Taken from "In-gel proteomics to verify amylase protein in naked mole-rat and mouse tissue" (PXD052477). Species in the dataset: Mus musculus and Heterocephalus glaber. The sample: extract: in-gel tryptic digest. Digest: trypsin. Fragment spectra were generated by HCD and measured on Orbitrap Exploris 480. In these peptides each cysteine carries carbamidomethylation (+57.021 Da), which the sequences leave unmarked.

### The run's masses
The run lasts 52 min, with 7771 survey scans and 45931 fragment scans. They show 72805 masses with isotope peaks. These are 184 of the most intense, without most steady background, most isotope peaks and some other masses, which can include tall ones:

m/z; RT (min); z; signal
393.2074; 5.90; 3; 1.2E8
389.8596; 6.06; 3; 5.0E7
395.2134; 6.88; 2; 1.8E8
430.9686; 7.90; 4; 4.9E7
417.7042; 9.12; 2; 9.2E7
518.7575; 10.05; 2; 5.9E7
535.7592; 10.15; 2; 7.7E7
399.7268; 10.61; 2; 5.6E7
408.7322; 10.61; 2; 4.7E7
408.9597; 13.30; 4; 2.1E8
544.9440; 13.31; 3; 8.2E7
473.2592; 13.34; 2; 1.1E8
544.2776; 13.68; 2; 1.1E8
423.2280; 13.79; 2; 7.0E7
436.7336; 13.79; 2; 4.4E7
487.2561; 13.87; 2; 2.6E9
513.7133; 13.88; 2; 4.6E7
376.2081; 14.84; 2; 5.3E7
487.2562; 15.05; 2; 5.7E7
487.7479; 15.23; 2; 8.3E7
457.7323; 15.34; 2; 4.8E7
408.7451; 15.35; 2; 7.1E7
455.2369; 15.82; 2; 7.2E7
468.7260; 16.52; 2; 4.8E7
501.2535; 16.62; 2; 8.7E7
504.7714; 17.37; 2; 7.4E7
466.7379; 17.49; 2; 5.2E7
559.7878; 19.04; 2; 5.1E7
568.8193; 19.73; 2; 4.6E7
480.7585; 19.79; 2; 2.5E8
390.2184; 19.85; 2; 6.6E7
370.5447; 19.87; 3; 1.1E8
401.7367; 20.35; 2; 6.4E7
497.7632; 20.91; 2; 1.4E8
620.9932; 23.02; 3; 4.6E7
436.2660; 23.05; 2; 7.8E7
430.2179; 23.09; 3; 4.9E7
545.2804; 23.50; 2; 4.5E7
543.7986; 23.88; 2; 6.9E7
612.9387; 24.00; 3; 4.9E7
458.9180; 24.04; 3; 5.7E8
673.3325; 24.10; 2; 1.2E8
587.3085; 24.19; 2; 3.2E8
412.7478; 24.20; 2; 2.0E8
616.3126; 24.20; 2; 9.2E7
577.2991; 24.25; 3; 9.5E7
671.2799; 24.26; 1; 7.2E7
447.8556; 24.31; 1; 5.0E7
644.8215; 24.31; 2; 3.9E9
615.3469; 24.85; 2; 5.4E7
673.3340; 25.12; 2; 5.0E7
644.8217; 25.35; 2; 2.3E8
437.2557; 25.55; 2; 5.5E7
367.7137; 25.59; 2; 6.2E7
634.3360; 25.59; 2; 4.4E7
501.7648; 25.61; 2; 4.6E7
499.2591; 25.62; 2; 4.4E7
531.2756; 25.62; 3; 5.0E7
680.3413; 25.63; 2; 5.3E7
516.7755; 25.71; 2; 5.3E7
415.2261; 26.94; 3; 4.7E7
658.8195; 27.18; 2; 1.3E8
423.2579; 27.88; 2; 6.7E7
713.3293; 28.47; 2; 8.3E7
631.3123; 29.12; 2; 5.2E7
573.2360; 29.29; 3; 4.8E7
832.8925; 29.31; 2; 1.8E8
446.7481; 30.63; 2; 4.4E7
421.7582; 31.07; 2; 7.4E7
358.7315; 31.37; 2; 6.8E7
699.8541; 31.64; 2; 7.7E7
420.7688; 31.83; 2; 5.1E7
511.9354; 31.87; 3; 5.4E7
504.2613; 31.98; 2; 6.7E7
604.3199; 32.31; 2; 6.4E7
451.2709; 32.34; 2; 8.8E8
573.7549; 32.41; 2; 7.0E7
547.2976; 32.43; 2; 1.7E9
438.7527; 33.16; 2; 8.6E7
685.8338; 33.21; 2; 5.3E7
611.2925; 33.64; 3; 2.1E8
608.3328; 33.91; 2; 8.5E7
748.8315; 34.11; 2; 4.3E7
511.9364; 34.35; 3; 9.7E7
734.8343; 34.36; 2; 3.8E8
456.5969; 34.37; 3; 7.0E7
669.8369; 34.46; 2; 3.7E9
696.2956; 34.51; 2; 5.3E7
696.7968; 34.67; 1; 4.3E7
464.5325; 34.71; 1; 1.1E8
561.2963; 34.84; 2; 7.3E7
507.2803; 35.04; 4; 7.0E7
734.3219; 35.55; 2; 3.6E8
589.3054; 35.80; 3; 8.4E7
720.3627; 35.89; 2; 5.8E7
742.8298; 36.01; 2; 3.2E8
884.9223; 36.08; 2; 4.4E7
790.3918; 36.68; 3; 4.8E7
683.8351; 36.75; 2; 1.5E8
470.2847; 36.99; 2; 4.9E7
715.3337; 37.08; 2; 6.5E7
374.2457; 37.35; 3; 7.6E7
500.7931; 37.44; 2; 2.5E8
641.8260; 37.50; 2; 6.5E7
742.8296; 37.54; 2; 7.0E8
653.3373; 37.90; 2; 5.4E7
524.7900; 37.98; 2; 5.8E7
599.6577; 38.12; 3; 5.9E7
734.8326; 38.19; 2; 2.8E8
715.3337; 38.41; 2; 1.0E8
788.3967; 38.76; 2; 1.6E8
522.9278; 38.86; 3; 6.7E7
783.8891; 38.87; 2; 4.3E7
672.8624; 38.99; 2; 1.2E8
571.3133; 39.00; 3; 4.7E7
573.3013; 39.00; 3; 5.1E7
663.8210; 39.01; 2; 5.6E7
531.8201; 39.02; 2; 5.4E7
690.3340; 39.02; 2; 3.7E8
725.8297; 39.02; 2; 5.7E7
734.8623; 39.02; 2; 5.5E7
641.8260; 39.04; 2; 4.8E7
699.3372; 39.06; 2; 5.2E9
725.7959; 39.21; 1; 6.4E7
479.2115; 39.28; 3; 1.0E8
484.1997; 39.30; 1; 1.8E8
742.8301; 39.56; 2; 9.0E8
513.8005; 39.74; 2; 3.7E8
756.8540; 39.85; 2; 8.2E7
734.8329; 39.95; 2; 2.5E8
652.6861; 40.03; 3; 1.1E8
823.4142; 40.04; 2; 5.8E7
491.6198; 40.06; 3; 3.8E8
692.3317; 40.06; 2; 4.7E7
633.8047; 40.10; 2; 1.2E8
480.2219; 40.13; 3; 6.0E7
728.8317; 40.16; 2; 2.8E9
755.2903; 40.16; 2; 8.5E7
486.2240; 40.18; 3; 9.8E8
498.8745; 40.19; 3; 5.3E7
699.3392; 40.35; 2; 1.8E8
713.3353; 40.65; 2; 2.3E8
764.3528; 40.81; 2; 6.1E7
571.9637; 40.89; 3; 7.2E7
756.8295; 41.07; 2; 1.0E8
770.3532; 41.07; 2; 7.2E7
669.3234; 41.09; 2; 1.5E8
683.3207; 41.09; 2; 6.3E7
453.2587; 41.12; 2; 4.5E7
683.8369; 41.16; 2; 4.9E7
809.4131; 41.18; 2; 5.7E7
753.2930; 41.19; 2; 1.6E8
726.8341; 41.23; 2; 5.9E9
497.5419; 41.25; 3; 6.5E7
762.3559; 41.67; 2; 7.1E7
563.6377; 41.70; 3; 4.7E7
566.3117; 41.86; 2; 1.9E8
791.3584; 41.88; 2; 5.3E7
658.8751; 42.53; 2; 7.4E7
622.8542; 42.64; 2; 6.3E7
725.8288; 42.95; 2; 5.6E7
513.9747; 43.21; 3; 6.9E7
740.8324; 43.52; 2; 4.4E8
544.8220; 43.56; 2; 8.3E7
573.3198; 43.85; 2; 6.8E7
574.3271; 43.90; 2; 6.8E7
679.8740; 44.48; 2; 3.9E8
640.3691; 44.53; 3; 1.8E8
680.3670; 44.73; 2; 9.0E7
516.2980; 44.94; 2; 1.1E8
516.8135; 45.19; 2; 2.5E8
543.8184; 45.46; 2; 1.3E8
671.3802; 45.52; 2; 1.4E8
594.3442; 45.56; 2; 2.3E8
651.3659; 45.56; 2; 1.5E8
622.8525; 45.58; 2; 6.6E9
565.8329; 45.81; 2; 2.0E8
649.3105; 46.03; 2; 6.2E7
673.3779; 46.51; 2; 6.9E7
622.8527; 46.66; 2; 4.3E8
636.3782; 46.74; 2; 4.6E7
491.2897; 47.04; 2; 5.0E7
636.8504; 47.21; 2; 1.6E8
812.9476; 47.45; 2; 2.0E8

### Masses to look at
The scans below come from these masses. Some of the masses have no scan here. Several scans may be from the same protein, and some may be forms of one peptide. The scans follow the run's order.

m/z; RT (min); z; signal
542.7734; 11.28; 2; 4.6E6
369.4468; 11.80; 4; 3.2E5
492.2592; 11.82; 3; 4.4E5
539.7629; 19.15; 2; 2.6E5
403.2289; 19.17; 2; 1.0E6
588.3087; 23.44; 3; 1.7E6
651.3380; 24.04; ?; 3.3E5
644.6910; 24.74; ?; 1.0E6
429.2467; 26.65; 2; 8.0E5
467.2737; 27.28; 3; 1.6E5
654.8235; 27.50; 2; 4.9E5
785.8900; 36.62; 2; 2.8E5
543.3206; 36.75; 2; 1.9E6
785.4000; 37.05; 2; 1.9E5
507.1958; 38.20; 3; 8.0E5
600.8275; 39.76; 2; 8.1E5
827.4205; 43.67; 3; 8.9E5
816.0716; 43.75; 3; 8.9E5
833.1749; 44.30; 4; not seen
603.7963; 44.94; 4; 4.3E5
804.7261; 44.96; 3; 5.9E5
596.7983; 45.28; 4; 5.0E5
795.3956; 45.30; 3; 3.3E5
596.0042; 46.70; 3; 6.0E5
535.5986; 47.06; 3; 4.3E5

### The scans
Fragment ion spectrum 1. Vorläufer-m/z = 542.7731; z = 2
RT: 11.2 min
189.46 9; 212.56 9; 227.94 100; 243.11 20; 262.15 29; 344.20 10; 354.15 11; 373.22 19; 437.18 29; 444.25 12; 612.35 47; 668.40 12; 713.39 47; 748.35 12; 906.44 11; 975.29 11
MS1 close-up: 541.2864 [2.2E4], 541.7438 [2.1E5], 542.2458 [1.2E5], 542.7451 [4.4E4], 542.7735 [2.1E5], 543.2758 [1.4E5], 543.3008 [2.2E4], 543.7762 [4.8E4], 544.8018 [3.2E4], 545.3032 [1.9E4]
Shortlist:
* EGGQTAPAPTR (90%)
From: Gelsolin (Gsn, A0AAX6QVY5, Heterocephalus glaber)
Assigned peaks: internal-GGQ 243.11; y5-H2O^2 262.15; b4-H2O 354.15; y3 373.22; y4 444.25; y6 612.35; y7 713.39

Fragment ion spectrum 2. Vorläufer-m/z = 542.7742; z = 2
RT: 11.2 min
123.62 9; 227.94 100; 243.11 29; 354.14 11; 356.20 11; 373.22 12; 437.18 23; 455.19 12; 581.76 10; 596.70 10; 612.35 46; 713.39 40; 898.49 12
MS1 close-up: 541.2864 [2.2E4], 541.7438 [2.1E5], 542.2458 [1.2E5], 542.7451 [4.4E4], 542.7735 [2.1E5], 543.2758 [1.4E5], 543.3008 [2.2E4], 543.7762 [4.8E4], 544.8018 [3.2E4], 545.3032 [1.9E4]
Same precursor as scan 1 and at about the same time. The peaks in common include scan 1's y3, y6 and y7.
Shortlist:
* EGGQTAPAPTR (90%)
From: Gelsolin (Gsn, A0AAX6QVY5, Heterocephalus glaber)
Assigned peaks: internal-GGQ 243.11; b4-H2O 354.14; y3-NH3 356.20; y3 373.22; b5-H2O 455.19; y6 612.35; y7 713.39; y9 898.49

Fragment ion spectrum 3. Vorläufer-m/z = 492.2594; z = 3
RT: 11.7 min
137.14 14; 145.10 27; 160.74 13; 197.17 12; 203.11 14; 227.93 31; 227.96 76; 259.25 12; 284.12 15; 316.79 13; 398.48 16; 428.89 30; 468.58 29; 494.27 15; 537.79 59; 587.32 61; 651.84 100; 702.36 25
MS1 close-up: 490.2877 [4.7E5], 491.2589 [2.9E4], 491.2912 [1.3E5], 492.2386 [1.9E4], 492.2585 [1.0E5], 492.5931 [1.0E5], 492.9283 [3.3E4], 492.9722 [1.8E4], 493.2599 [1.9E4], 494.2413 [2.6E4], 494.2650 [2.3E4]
Shortlist:
* ATEVSKGIRDNER (90%)
From: Gelsolin (Gsn, A0AAX6QVY5, Heterocephalus glaber)
Assigned peaks: a2 145.10; b3-H2O 284.12; y12^3 468.58; y8^2 494.27; y9^2 537.79; y10^2 587.32; y11^2 651.84; y12^2 702.36

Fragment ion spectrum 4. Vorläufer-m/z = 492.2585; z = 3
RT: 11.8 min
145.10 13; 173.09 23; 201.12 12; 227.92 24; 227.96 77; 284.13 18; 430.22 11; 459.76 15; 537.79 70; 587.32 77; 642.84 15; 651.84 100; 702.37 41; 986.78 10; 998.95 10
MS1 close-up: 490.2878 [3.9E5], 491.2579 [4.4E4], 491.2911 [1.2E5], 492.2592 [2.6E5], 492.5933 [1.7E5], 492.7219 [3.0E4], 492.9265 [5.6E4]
The same precursor as scan 3 and at about the same time. The peaks in common include that scan's y9^2, y10^2, y11^2 and y12^2.
Shortlist:
* ATEVSKGIRDNER (90%)
From: Gelsolin (Gsn, A0AAX6QVY5, Heterocephalus glaber)
Assigned peaks: a2 145.10; b2 173.09; b3-H2O 284.13; y7^2 430.22; y9^2 537.79; y10^2 587.32; y11-H2O^2 642.84; y11^2 651.84; y12^2 702.37

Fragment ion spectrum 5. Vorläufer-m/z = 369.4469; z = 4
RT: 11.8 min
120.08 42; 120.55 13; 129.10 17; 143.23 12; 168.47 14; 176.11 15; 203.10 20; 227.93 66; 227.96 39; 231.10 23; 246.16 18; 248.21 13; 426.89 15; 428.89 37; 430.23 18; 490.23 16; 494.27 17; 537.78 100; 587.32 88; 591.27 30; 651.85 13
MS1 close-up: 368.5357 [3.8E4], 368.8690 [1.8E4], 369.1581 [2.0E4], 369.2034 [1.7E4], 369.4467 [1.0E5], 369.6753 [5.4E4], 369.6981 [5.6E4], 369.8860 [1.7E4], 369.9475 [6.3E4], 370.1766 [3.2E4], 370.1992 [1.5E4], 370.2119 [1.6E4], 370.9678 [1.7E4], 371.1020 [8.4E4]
The same neutral mass as scan 3, at another charge and at about the same time. Recurring here: scan 3's y8^2, y9^2, y10^2 and y11^2.
Shortlist:
* ATEVSKGIRDNER (90%)
From: Gelsolin (Gsn, A0AAX6QVY5, Heterocephalus glaber)
Assigned peaks: y7^2 430.23; y8^2 494.27; y9^2 537.78; y10^2 587.32; y11^2 651.85

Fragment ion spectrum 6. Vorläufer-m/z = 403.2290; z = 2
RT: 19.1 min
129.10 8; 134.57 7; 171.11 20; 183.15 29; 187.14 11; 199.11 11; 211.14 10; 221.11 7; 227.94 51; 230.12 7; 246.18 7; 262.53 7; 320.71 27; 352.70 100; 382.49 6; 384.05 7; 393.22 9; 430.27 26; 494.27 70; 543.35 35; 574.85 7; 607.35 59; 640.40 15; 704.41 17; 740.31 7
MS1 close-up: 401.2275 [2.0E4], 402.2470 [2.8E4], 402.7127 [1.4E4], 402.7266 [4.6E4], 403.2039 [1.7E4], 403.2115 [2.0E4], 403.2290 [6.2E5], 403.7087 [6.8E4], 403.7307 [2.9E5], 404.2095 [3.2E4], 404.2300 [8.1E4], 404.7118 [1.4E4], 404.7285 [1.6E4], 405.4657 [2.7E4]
Shortlist:
* TPITM(+15.99)VK (99%)
From: Gelsolin (Gsn, A0AAX6QVY5, Heterocephalus glaber)
Assigned peaks: y1-H2O 129.10; a2 171.11; internal-PI-CO 183.15; b2 199.11; internal-PI 211.14; y2 246.18; y6-CH4SO^2 320.71; y6^2 352.70; y3 393.22; y4-CH4SO 430.27; y4 494.27; y5-CH4SO 543.35; y5 607.35; y6-CH4SO 640.40; y6 704.41

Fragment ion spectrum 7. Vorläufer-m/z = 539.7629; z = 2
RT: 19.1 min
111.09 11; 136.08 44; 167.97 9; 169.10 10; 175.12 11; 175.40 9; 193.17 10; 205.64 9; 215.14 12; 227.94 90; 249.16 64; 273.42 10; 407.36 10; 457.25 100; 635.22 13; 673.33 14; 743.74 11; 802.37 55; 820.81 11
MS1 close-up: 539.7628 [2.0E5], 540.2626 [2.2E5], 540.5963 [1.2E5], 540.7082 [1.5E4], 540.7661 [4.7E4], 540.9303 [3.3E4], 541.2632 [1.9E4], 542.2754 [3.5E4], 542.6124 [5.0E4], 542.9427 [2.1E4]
Shortlist:
* YIETDPANR (85%)
From: Gelsolin (Gsn, A0AAX6QVY5, Heterocephalus glaber)
Assigned peaks: imm Y 136.08; internal-PA 169.10; y1 175.12; a2 249.16; y4 457.25; y6 673.33; y7 802.37

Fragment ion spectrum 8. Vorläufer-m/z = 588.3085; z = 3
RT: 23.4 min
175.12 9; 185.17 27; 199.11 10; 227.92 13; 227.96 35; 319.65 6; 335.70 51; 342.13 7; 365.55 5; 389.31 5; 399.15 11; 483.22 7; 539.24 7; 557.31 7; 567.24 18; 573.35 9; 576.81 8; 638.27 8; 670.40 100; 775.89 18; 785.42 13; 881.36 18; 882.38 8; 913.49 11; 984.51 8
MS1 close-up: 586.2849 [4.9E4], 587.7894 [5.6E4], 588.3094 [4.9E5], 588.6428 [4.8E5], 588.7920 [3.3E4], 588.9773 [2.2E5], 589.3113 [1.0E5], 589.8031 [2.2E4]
Shortlist:
* VIPEDGPAAQDPGNVKR (99%)
From: 2-oxoglutarate dehydrogenase complex component E1 (Ogdh, A0AAX6NZ17, Heterocephalus glaber)
Assigned peaks: y1 175.12; a2 185.17; y6^2 335.70; internal-PED 342.13; internal-PEDG 399.15; internal-PAAQD 483.22; y5 573.35; y11^2 576.81; y6 670.40; y15^2 775.89; y7 785.42; y8 913.49; y9 984.51

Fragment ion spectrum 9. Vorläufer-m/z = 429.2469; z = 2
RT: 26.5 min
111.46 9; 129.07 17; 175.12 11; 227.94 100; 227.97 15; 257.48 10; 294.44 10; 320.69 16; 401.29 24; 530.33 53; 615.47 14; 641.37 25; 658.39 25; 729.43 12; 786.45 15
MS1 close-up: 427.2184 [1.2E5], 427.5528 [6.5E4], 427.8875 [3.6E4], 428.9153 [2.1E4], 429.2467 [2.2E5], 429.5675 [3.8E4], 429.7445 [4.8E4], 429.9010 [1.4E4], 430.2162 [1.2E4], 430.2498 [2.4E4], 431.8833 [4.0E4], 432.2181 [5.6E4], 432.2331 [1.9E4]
Shortlist:
* AGAQELLR (99%)
From: Gelsolin (Gsn, A0AAX6QVY5, Heterocephalus glaber)
Assigned peaks: b2 129.07; y1 175.12; y5-H2O^2 320.69; y3 401.29; y4 530.33; y5-NH3 641.37; y5 658.39; y6 729.43; y7 786.45

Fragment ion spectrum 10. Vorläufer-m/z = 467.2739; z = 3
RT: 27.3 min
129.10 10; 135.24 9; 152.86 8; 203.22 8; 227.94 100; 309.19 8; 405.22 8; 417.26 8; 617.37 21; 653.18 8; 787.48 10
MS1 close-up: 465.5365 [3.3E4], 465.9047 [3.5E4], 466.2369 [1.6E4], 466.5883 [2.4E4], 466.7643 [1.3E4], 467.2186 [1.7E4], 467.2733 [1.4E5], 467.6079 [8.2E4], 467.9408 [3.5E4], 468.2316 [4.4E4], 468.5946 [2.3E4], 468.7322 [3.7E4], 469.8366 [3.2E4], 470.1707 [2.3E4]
Shortlist:
* KADAGGLGISIKGGR (60%)
From: Alpha-1-syntrophin (Snta1, Q61234, Mus musculus), if the peptide is right
Assigned peaks: y6^2 309.19; y4 417.26; y6 617.37; y8 787.48

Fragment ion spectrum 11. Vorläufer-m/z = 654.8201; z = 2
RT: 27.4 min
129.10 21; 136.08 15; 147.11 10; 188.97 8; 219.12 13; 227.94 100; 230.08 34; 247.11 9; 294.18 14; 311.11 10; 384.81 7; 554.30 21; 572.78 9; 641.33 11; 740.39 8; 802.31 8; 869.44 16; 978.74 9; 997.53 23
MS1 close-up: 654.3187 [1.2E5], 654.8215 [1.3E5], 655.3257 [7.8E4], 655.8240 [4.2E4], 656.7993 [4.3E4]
Shortlist:
* YM(+15.99)KEVSPYFK at M+1 (90%)
From: Alpha-1-syntrophin (Snta1, Q61234, Mus musculus)
Assigned peaks: y1-H2O 129.10; imm Y 136.08; y1 147.11; b2-CH4SO 247.11; y2 294.18; b2 311.11; y4 554.30; y9^2 572.78; y5 641.33; y6 740.39; y7 869.44; y8 997.53

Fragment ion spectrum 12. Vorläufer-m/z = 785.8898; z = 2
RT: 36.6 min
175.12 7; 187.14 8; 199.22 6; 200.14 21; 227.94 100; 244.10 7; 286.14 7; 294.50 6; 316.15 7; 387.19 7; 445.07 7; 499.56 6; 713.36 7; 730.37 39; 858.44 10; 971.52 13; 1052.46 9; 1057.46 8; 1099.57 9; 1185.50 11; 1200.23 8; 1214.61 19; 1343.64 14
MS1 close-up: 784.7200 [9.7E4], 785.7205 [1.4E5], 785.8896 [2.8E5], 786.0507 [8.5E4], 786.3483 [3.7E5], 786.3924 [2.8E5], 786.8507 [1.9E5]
Shortlist:
* NLEN(+0.98)GALQPSELER (99%)
From: Serine/threonine-protein kinase 24 (Stk24, A0AAX6RE54, Heterocephalus glaber)
Assigned peaks: y1 175.12; a2 200.14; b7 713.36; y6 730.37; y7 858.44; y8 971.52; y10 1099.57; y11 1214.61; y12 1343.64

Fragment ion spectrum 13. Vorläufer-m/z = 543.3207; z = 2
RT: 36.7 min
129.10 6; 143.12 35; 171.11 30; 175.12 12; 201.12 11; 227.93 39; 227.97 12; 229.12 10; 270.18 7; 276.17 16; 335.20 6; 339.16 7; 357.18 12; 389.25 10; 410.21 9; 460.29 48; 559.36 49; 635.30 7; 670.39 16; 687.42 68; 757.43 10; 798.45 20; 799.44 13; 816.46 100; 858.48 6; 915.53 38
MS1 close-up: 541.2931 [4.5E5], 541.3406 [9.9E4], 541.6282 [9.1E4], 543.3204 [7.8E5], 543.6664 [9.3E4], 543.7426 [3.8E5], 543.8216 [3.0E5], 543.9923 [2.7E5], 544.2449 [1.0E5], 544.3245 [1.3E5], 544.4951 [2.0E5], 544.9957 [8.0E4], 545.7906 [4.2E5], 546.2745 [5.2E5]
Shortlist:
* GLVEQVAITR (99%)
From: 2-oxoglutarate dehydrogenase complex component E1 (Ogdh, A0AAX6NZ17, Heterocephalus glaber)
Assigned peaks: a2 143.12; b2 171.11; y1 175.12; internal-VE-CO 201.12; internal-VE 229.12; b3 270.18; y2 276.17; y6-H2O^2 335.20; internal-VEQ-H2O 339.16; internal-VEQ 357.18; y3 389.25; y4 460.29; y5 559.36; y6-NH3 670.39; y6 687.42; y7-H2O 798.45; y7-NH3 799.44; y7 816.46; y8 915.53

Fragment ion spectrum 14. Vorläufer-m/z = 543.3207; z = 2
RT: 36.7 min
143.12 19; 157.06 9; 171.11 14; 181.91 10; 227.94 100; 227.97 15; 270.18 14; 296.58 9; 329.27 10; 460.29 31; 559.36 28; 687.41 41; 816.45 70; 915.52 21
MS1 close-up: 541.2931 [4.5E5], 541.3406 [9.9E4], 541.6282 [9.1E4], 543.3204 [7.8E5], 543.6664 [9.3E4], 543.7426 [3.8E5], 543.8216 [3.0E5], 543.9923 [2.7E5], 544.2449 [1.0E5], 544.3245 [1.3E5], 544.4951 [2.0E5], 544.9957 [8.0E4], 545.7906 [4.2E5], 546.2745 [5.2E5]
Same precursor as scan 13 and at about the same time. Shared peaks include scan 13's b2, b3, y4, y5, y6, y7 and y8.
Shortlist:
* GLVEQVAITR (99%)
From: 2-oxoglutarate dehydrogenase complex component E1 (Ogdh, A0AAX6NZ17, Heterocephalus glaber)
Assigned peaks: a2 143.12; b2 171.11; b3 270.18; y4 460.29; y5 559.36; y6 687.41; y7 816.45; y8 915.52

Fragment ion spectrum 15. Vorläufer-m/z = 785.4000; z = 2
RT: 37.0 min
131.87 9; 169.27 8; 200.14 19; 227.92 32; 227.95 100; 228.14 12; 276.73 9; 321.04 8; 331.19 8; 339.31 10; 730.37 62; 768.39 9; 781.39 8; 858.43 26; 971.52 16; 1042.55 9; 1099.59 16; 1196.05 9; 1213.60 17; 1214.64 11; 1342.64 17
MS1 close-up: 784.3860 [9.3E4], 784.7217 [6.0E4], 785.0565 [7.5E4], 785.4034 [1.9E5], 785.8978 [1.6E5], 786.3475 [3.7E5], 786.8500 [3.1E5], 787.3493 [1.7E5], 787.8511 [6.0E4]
Against scan 12, the neutral mass is about 0.98 Da lighter. The peaks in common include that scan's y6, y7, y8 and y10. Shifted by that mass: that scan's y11 to 1213.60, y12 to 1342.64.
Shortlist:
* NLENGALQPSELER (99%)
From: Serine/threonine-protein kinase 24 (Stk24, A0AAX6RE54, Heterocephalus glaber)
Assigned peaks: a2 200.14; b2 228.14; y6 730.37; y7 858.43; y8 971.52; y9 1042.55; y10 1099.59; y11 1213.60; y12 1342.64

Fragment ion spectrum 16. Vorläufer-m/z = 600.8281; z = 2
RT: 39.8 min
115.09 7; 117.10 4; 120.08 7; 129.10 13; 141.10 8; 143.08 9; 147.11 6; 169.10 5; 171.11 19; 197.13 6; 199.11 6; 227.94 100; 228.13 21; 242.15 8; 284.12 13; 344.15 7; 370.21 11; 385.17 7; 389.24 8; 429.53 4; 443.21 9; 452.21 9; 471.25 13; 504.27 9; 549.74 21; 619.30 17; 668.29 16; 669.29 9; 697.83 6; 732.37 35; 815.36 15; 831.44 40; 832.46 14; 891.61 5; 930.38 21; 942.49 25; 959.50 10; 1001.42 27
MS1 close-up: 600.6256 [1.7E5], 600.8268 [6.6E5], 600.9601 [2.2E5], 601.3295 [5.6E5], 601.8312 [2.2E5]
Shortlist:
* AAVQVLDDIEK (99%)
From: Methylmalonyl-CoA mutase, mitochondrial (Mut, G5BGH1, Heterocephalus glaber)
Assigned peaks: a2 115.09; y1-H2O 129.10; b2 143.08; y1 147.11; b3 242.15; internal-LDD 344.15; b4 370.21; y3 389.24; internal-VLDD 443.21; y8-H2O^2 471.25; y4 504.27; y5 619.30; y6 732.37; y7 831.44; y8-NH3 942.49; y8 959.50

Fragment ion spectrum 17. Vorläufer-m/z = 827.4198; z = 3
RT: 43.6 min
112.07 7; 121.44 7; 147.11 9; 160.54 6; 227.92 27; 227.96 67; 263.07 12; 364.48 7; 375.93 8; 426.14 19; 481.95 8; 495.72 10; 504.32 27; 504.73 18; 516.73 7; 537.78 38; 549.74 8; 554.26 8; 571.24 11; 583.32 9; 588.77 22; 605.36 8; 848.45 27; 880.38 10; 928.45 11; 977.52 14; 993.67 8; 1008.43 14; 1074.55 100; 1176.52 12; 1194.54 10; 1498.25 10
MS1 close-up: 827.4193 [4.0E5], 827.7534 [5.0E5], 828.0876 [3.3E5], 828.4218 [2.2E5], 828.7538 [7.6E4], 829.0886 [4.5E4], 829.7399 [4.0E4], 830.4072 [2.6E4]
Shortlist:
* M(+15.99)DYPKQTQVSVLPEGGETPLFK (99%)
From: Gelsolin (Gsn, A0AAX6QVY5, Heterocephalus glaber)
Assigned peaks: y1 147.11; b2 263.07; b3 426.14; b8-H2O^2 495.72; y4 504.32; b8^2 504.73; y10^2 537.78; b9^2 554.26; internal-PEGGET 571.24; internal-PKQTQ 583.32; b10-H2O^2 588.77; y5 605.36; y8 848.45; b7 880.38; b8 1008.43; y10 1074.55; b10-H2O 1176.52; b10 1194.54

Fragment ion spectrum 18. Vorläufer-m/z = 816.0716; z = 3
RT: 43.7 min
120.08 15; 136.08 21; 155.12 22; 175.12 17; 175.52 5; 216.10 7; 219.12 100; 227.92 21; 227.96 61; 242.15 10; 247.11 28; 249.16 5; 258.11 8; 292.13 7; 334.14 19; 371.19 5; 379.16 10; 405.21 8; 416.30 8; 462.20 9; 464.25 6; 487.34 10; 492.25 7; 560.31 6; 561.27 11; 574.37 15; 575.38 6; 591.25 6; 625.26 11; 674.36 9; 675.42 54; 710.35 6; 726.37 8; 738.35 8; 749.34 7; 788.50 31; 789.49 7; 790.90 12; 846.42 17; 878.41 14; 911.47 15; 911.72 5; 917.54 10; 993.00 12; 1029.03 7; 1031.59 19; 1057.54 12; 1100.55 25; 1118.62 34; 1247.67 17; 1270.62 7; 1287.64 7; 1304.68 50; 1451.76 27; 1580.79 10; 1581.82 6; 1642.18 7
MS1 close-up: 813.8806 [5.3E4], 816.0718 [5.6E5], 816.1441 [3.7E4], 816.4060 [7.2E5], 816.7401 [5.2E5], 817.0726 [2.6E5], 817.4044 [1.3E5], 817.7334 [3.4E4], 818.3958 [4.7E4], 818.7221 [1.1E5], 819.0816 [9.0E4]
Shortlist:
* M(+15.99)VSGAYLQEFGESNEITSAIKR (99%)
From: Methylmalonyl-CoA mutase, mitochondrial (Mut, G5BGH1, Heterocephalus glaber)
Assigned peaks: imm F 120.08; imm Y 136.08; y1 175.12; internal-SGA 216.10; a2 219.12; internal-LQ 242.15; b2 247.11; internal-QE 258.11; b3 334.14; internal-SGAY 379.16; internal-YLQ 405.21; y3 416.30; b5 462.20; y4 487.34; y5 574.37; b6 625.26; y6 675.42; a7 710.35; y13^2 726.37; b7 738.35; y7 788.50; y14^2 790.90; y15-NH3^2 846.42; y16^2 911.47; y8 917.54; y17^2 993.00; y9 1031.59; y20^2 1100.55; y10 1118.62; y11 1247.67; y12-NH3 1287.64; y12 1304.68; y13 1451.76; y14 1580.79

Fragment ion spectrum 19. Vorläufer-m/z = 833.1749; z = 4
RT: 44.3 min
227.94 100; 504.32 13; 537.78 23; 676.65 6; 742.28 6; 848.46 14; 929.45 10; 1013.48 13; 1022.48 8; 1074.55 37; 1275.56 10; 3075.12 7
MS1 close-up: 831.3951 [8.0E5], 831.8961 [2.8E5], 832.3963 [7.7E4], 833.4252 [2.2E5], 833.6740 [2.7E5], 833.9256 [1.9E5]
Against scan 17, this peptide measures about 849.43 Da heavier. Recurring here: scan 17's y4, y8, y10 and y10^2. Moved by the same mass, divided by the ion's charge: scan 17's b3 to 1275.56 (b11 here), b8^2 to 929.45 (b16^2 here).
Shortlist:
* TASDFISKM(+15.99)DYPKQTQVSVLPEGGETPLFK (60%)
From: Gelsolin (Gsn, A0AAX6QVY5, Heterocephalus glaber), if the peptide is right
Assigned peaks: y4 504.32; y10^2 537.78; y8 848.46; b16^2 929.45; b18-H2O^2 1013.48; b18^2 1022.48; y10 1074.55; b11 1275.56

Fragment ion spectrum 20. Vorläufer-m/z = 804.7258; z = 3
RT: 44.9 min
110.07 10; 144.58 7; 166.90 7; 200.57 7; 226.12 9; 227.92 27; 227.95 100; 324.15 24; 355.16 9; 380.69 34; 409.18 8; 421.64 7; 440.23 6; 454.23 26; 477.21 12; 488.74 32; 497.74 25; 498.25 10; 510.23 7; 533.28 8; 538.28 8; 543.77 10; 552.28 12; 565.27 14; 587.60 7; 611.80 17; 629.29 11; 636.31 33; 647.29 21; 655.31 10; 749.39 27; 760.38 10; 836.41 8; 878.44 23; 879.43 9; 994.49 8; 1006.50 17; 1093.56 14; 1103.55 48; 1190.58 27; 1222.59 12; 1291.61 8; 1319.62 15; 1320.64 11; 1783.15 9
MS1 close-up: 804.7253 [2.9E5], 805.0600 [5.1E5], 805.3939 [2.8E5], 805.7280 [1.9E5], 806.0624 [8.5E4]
Shortlist:
* HGVDTHLFSVESPQELAAW(+31.99)TR (85%)
From: Alpha-1-syntrophin (Snta1, Q61234, Mus musculus)
Assigned peaks: imm H 110.07; internal-PQ 226.12; b6^2 324.15; internal-PQE 355.16; b7^2 380.69; b4 409.18; b8^2 454.23; y3-NH3 477.21; b9-H2O^2 488.74; b9^2 497.74; b5 510.23; b10-H2O^2 538.28; y9-NH3^2 543.77; y9^2 552.28; y4 565.27; b11^2 611.80; b6-H2O 629.29; y5 636.31; b6 647.29; b12^2 655.31; y6 749.39; b7 760.38; y7 878.44; b9 994.49; y8 1006.50; b10 1093.56; y9 1103.55; y10 1190.58; b11 1222.59; b12-H2O 1291.61; y11 1319.62

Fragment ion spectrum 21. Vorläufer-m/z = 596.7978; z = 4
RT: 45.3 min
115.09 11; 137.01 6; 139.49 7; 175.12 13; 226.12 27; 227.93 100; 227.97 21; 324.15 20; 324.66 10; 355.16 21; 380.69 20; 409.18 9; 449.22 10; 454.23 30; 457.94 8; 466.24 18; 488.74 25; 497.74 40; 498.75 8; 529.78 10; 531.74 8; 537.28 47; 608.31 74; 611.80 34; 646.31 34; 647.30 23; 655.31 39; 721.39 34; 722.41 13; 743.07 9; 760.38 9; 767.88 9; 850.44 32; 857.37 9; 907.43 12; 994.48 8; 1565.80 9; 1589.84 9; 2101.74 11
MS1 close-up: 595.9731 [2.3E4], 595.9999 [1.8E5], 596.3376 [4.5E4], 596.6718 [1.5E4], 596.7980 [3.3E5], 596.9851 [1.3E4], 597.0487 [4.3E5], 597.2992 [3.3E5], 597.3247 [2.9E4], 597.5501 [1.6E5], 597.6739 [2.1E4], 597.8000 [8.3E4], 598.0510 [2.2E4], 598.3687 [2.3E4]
Against scan 20, this peptide measures about 27.99 Da lighter. Recurring here: scan 20's b6^2, b7, b7^2, b8^2, b9, b9^2, b11^2 and b12^2. Moved by the same mass: that scan's y4 to 537.28, y5 to 608.31, y6 to 721.39, y7 to 850.44.
Shortlist:
* HGVDTHLFSVESPQELAAW(+3.99)TR (90%)
From: Alpha-1-syntrophin (Snta1, Q61234, Mus musculus)
Assigned peaks: y1 175.12; internal-PQ 226.12; b6^2 324.15; internal-PQE 355.16; b7^2 380.69; b4 409.18; y3-NH3 449.22; b8^2 454.23; y3 466.24; b9-H2O^2 488.74; b9^2 497.74; y9-NH3^2 529.78; y4 537.28; y5 608.31; b11^2 611.80; y11^2 646.31; b6 647.30; b12^2 655.31; y6 721.39; b7 760.38; b14^2 767.88; y7 850.44; b8 907.43; b9 994.48

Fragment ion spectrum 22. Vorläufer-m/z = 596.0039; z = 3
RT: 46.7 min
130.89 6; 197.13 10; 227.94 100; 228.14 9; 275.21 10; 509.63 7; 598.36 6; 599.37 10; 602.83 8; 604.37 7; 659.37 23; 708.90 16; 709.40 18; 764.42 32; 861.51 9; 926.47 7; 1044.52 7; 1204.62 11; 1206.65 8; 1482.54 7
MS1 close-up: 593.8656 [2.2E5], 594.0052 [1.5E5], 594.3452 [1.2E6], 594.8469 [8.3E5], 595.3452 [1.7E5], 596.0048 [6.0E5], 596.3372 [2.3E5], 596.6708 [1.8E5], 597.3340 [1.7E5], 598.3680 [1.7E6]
Shortlist:
* AAVQVLDDIEKSLEKK (90%)
From: Methylmalonyl-CoA mutase, mitochondrial (Mut, G5BGH1, Heterocephalus glaber)
Assigned peaks: y2 275.21; y10^2 602.83; y5 604.37; y11^2 659.37; y12^2 708.90; y12^2 isotope 709.40; y13-NH3^2 764.42; y7 861.51

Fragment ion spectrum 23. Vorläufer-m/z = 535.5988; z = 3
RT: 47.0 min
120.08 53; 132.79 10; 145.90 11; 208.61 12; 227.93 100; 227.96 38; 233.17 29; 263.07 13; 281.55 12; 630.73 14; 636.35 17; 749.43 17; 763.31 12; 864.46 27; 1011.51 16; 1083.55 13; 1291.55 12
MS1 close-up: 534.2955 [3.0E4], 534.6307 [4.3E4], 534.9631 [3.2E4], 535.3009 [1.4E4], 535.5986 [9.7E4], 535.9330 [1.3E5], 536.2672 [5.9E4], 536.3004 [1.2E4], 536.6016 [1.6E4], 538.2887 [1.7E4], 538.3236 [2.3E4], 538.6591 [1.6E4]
Shortlist:
* FLDM(+15.99)AFDLDAFKR (90%)
From: 2-oxoglutarate dehydrogenase complex component E1 (Ogdh, A0AAX6NZ17, Heterocephalus glaber)
Assigned peaks: imm F 120.08; a2 233.17; y5 636.35; y6 749.43; y7 864.46; y8 1011.51

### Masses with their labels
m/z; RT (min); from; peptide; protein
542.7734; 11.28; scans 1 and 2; EGGQTAPAPTR; Gsn
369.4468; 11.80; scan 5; ATEVSKGIRDNER; Gsn
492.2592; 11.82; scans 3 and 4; ATEVSKGIRDNER; Gsn
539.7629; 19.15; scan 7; YIETDPANR; Gsn
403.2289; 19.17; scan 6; TPITM(+15.99)VK; Gsn
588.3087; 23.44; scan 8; VIPEDGPAAQDPGNVKR; Ogdh
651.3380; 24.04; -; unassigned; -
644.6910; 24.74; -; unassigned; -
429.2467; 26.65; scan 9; AGAQELLR; Gsn
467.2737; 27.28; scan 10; KADAGGLGISIKGGR (uncertain); Snta1, if the peptide is right
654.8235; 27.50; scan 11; YM(+15.99)KEVSPYFK at M+1; Snta1
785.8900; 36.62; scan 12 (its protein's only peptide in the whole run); NLEN(+0.98)GALQPSELER; Stk24 (rests on one peptide)
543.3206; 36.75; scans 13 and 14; GLVEQVAITR; Ogdh
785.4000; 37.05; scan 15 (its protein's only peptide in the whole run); NLENGALQPSELER; Stk24 (rests on one peptide)
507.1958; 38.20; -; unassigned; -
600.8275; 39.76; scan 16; AAVQVLDDIEK; Mut
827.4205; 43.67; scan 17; M(+15.99)DYPKQTQVSVLPEGGETPLFK; Gsn
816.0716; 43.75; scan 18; M(+15.99)VSGAYLQEFGESNEITSAIKR; Mut
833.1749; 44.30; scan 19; TASDFISKM(+15.99)DYPKQTQVSVLPEGGETPLFK (uncertain); Gsn, if the peptide is right
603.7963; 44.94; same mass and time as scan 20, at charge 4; HGVDTHLFSVESPQELAAW(+31.99)TR; Snta1
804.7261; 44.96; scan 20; HGVDTHLFSVESPQELAAW(+31.99)TR; Snta1
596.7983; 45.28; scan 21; HGVDTHLFSVESPQELAAW(+3.99)TR; Snta1
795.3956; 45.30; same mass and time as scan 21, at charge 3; HGVDTHLFSVESPQELAAW(+3.99)TR; Snta1
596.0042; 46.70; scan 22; AAVQVLDDIEKSLEKK; Mut
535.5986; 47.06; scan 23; FLDM(+15.99)AFDLDAFKR; Ogdh

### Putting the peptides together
- Scans 1, 2, 3, 4, 5, 6, 7, 9 and 17: 6 peptides of Gelsolin (Gsn, A0AAX6QVY5, Heterocephalus glaber). These scans cover residues 239-251, 368-389, 553-563, 615-622, 729-737 and 741-747 of its 781 residues. Scan 19 may belong here too.
- Scans 8, 13, 14 and 23: 3 peptides of 2-oxoglutarate dehydrogenase complex component E1 (Ogdh, A0AAX6NZ17, Heterocephalus glaber). These scans cover residues 899-915, 935-944 and 1024-1036 of its 1038 residues.
- Scans 11, 20 and 21: 2 peptides of Alpha-1-syntrophin (Snta1, Q61234, Mus musculus). These scans cover residues 162-171 and 372-392 of its 503 residues. Scan 10 may belong here too.
- Scans 16, 18 and 22: 3 peptides of Methylmalonyl-CoA mutase, mitochondrial (Mut, G5BGH1, Heterocephalus glaber). These scans cover residues 582-603 and 731-746 of its 750 residues.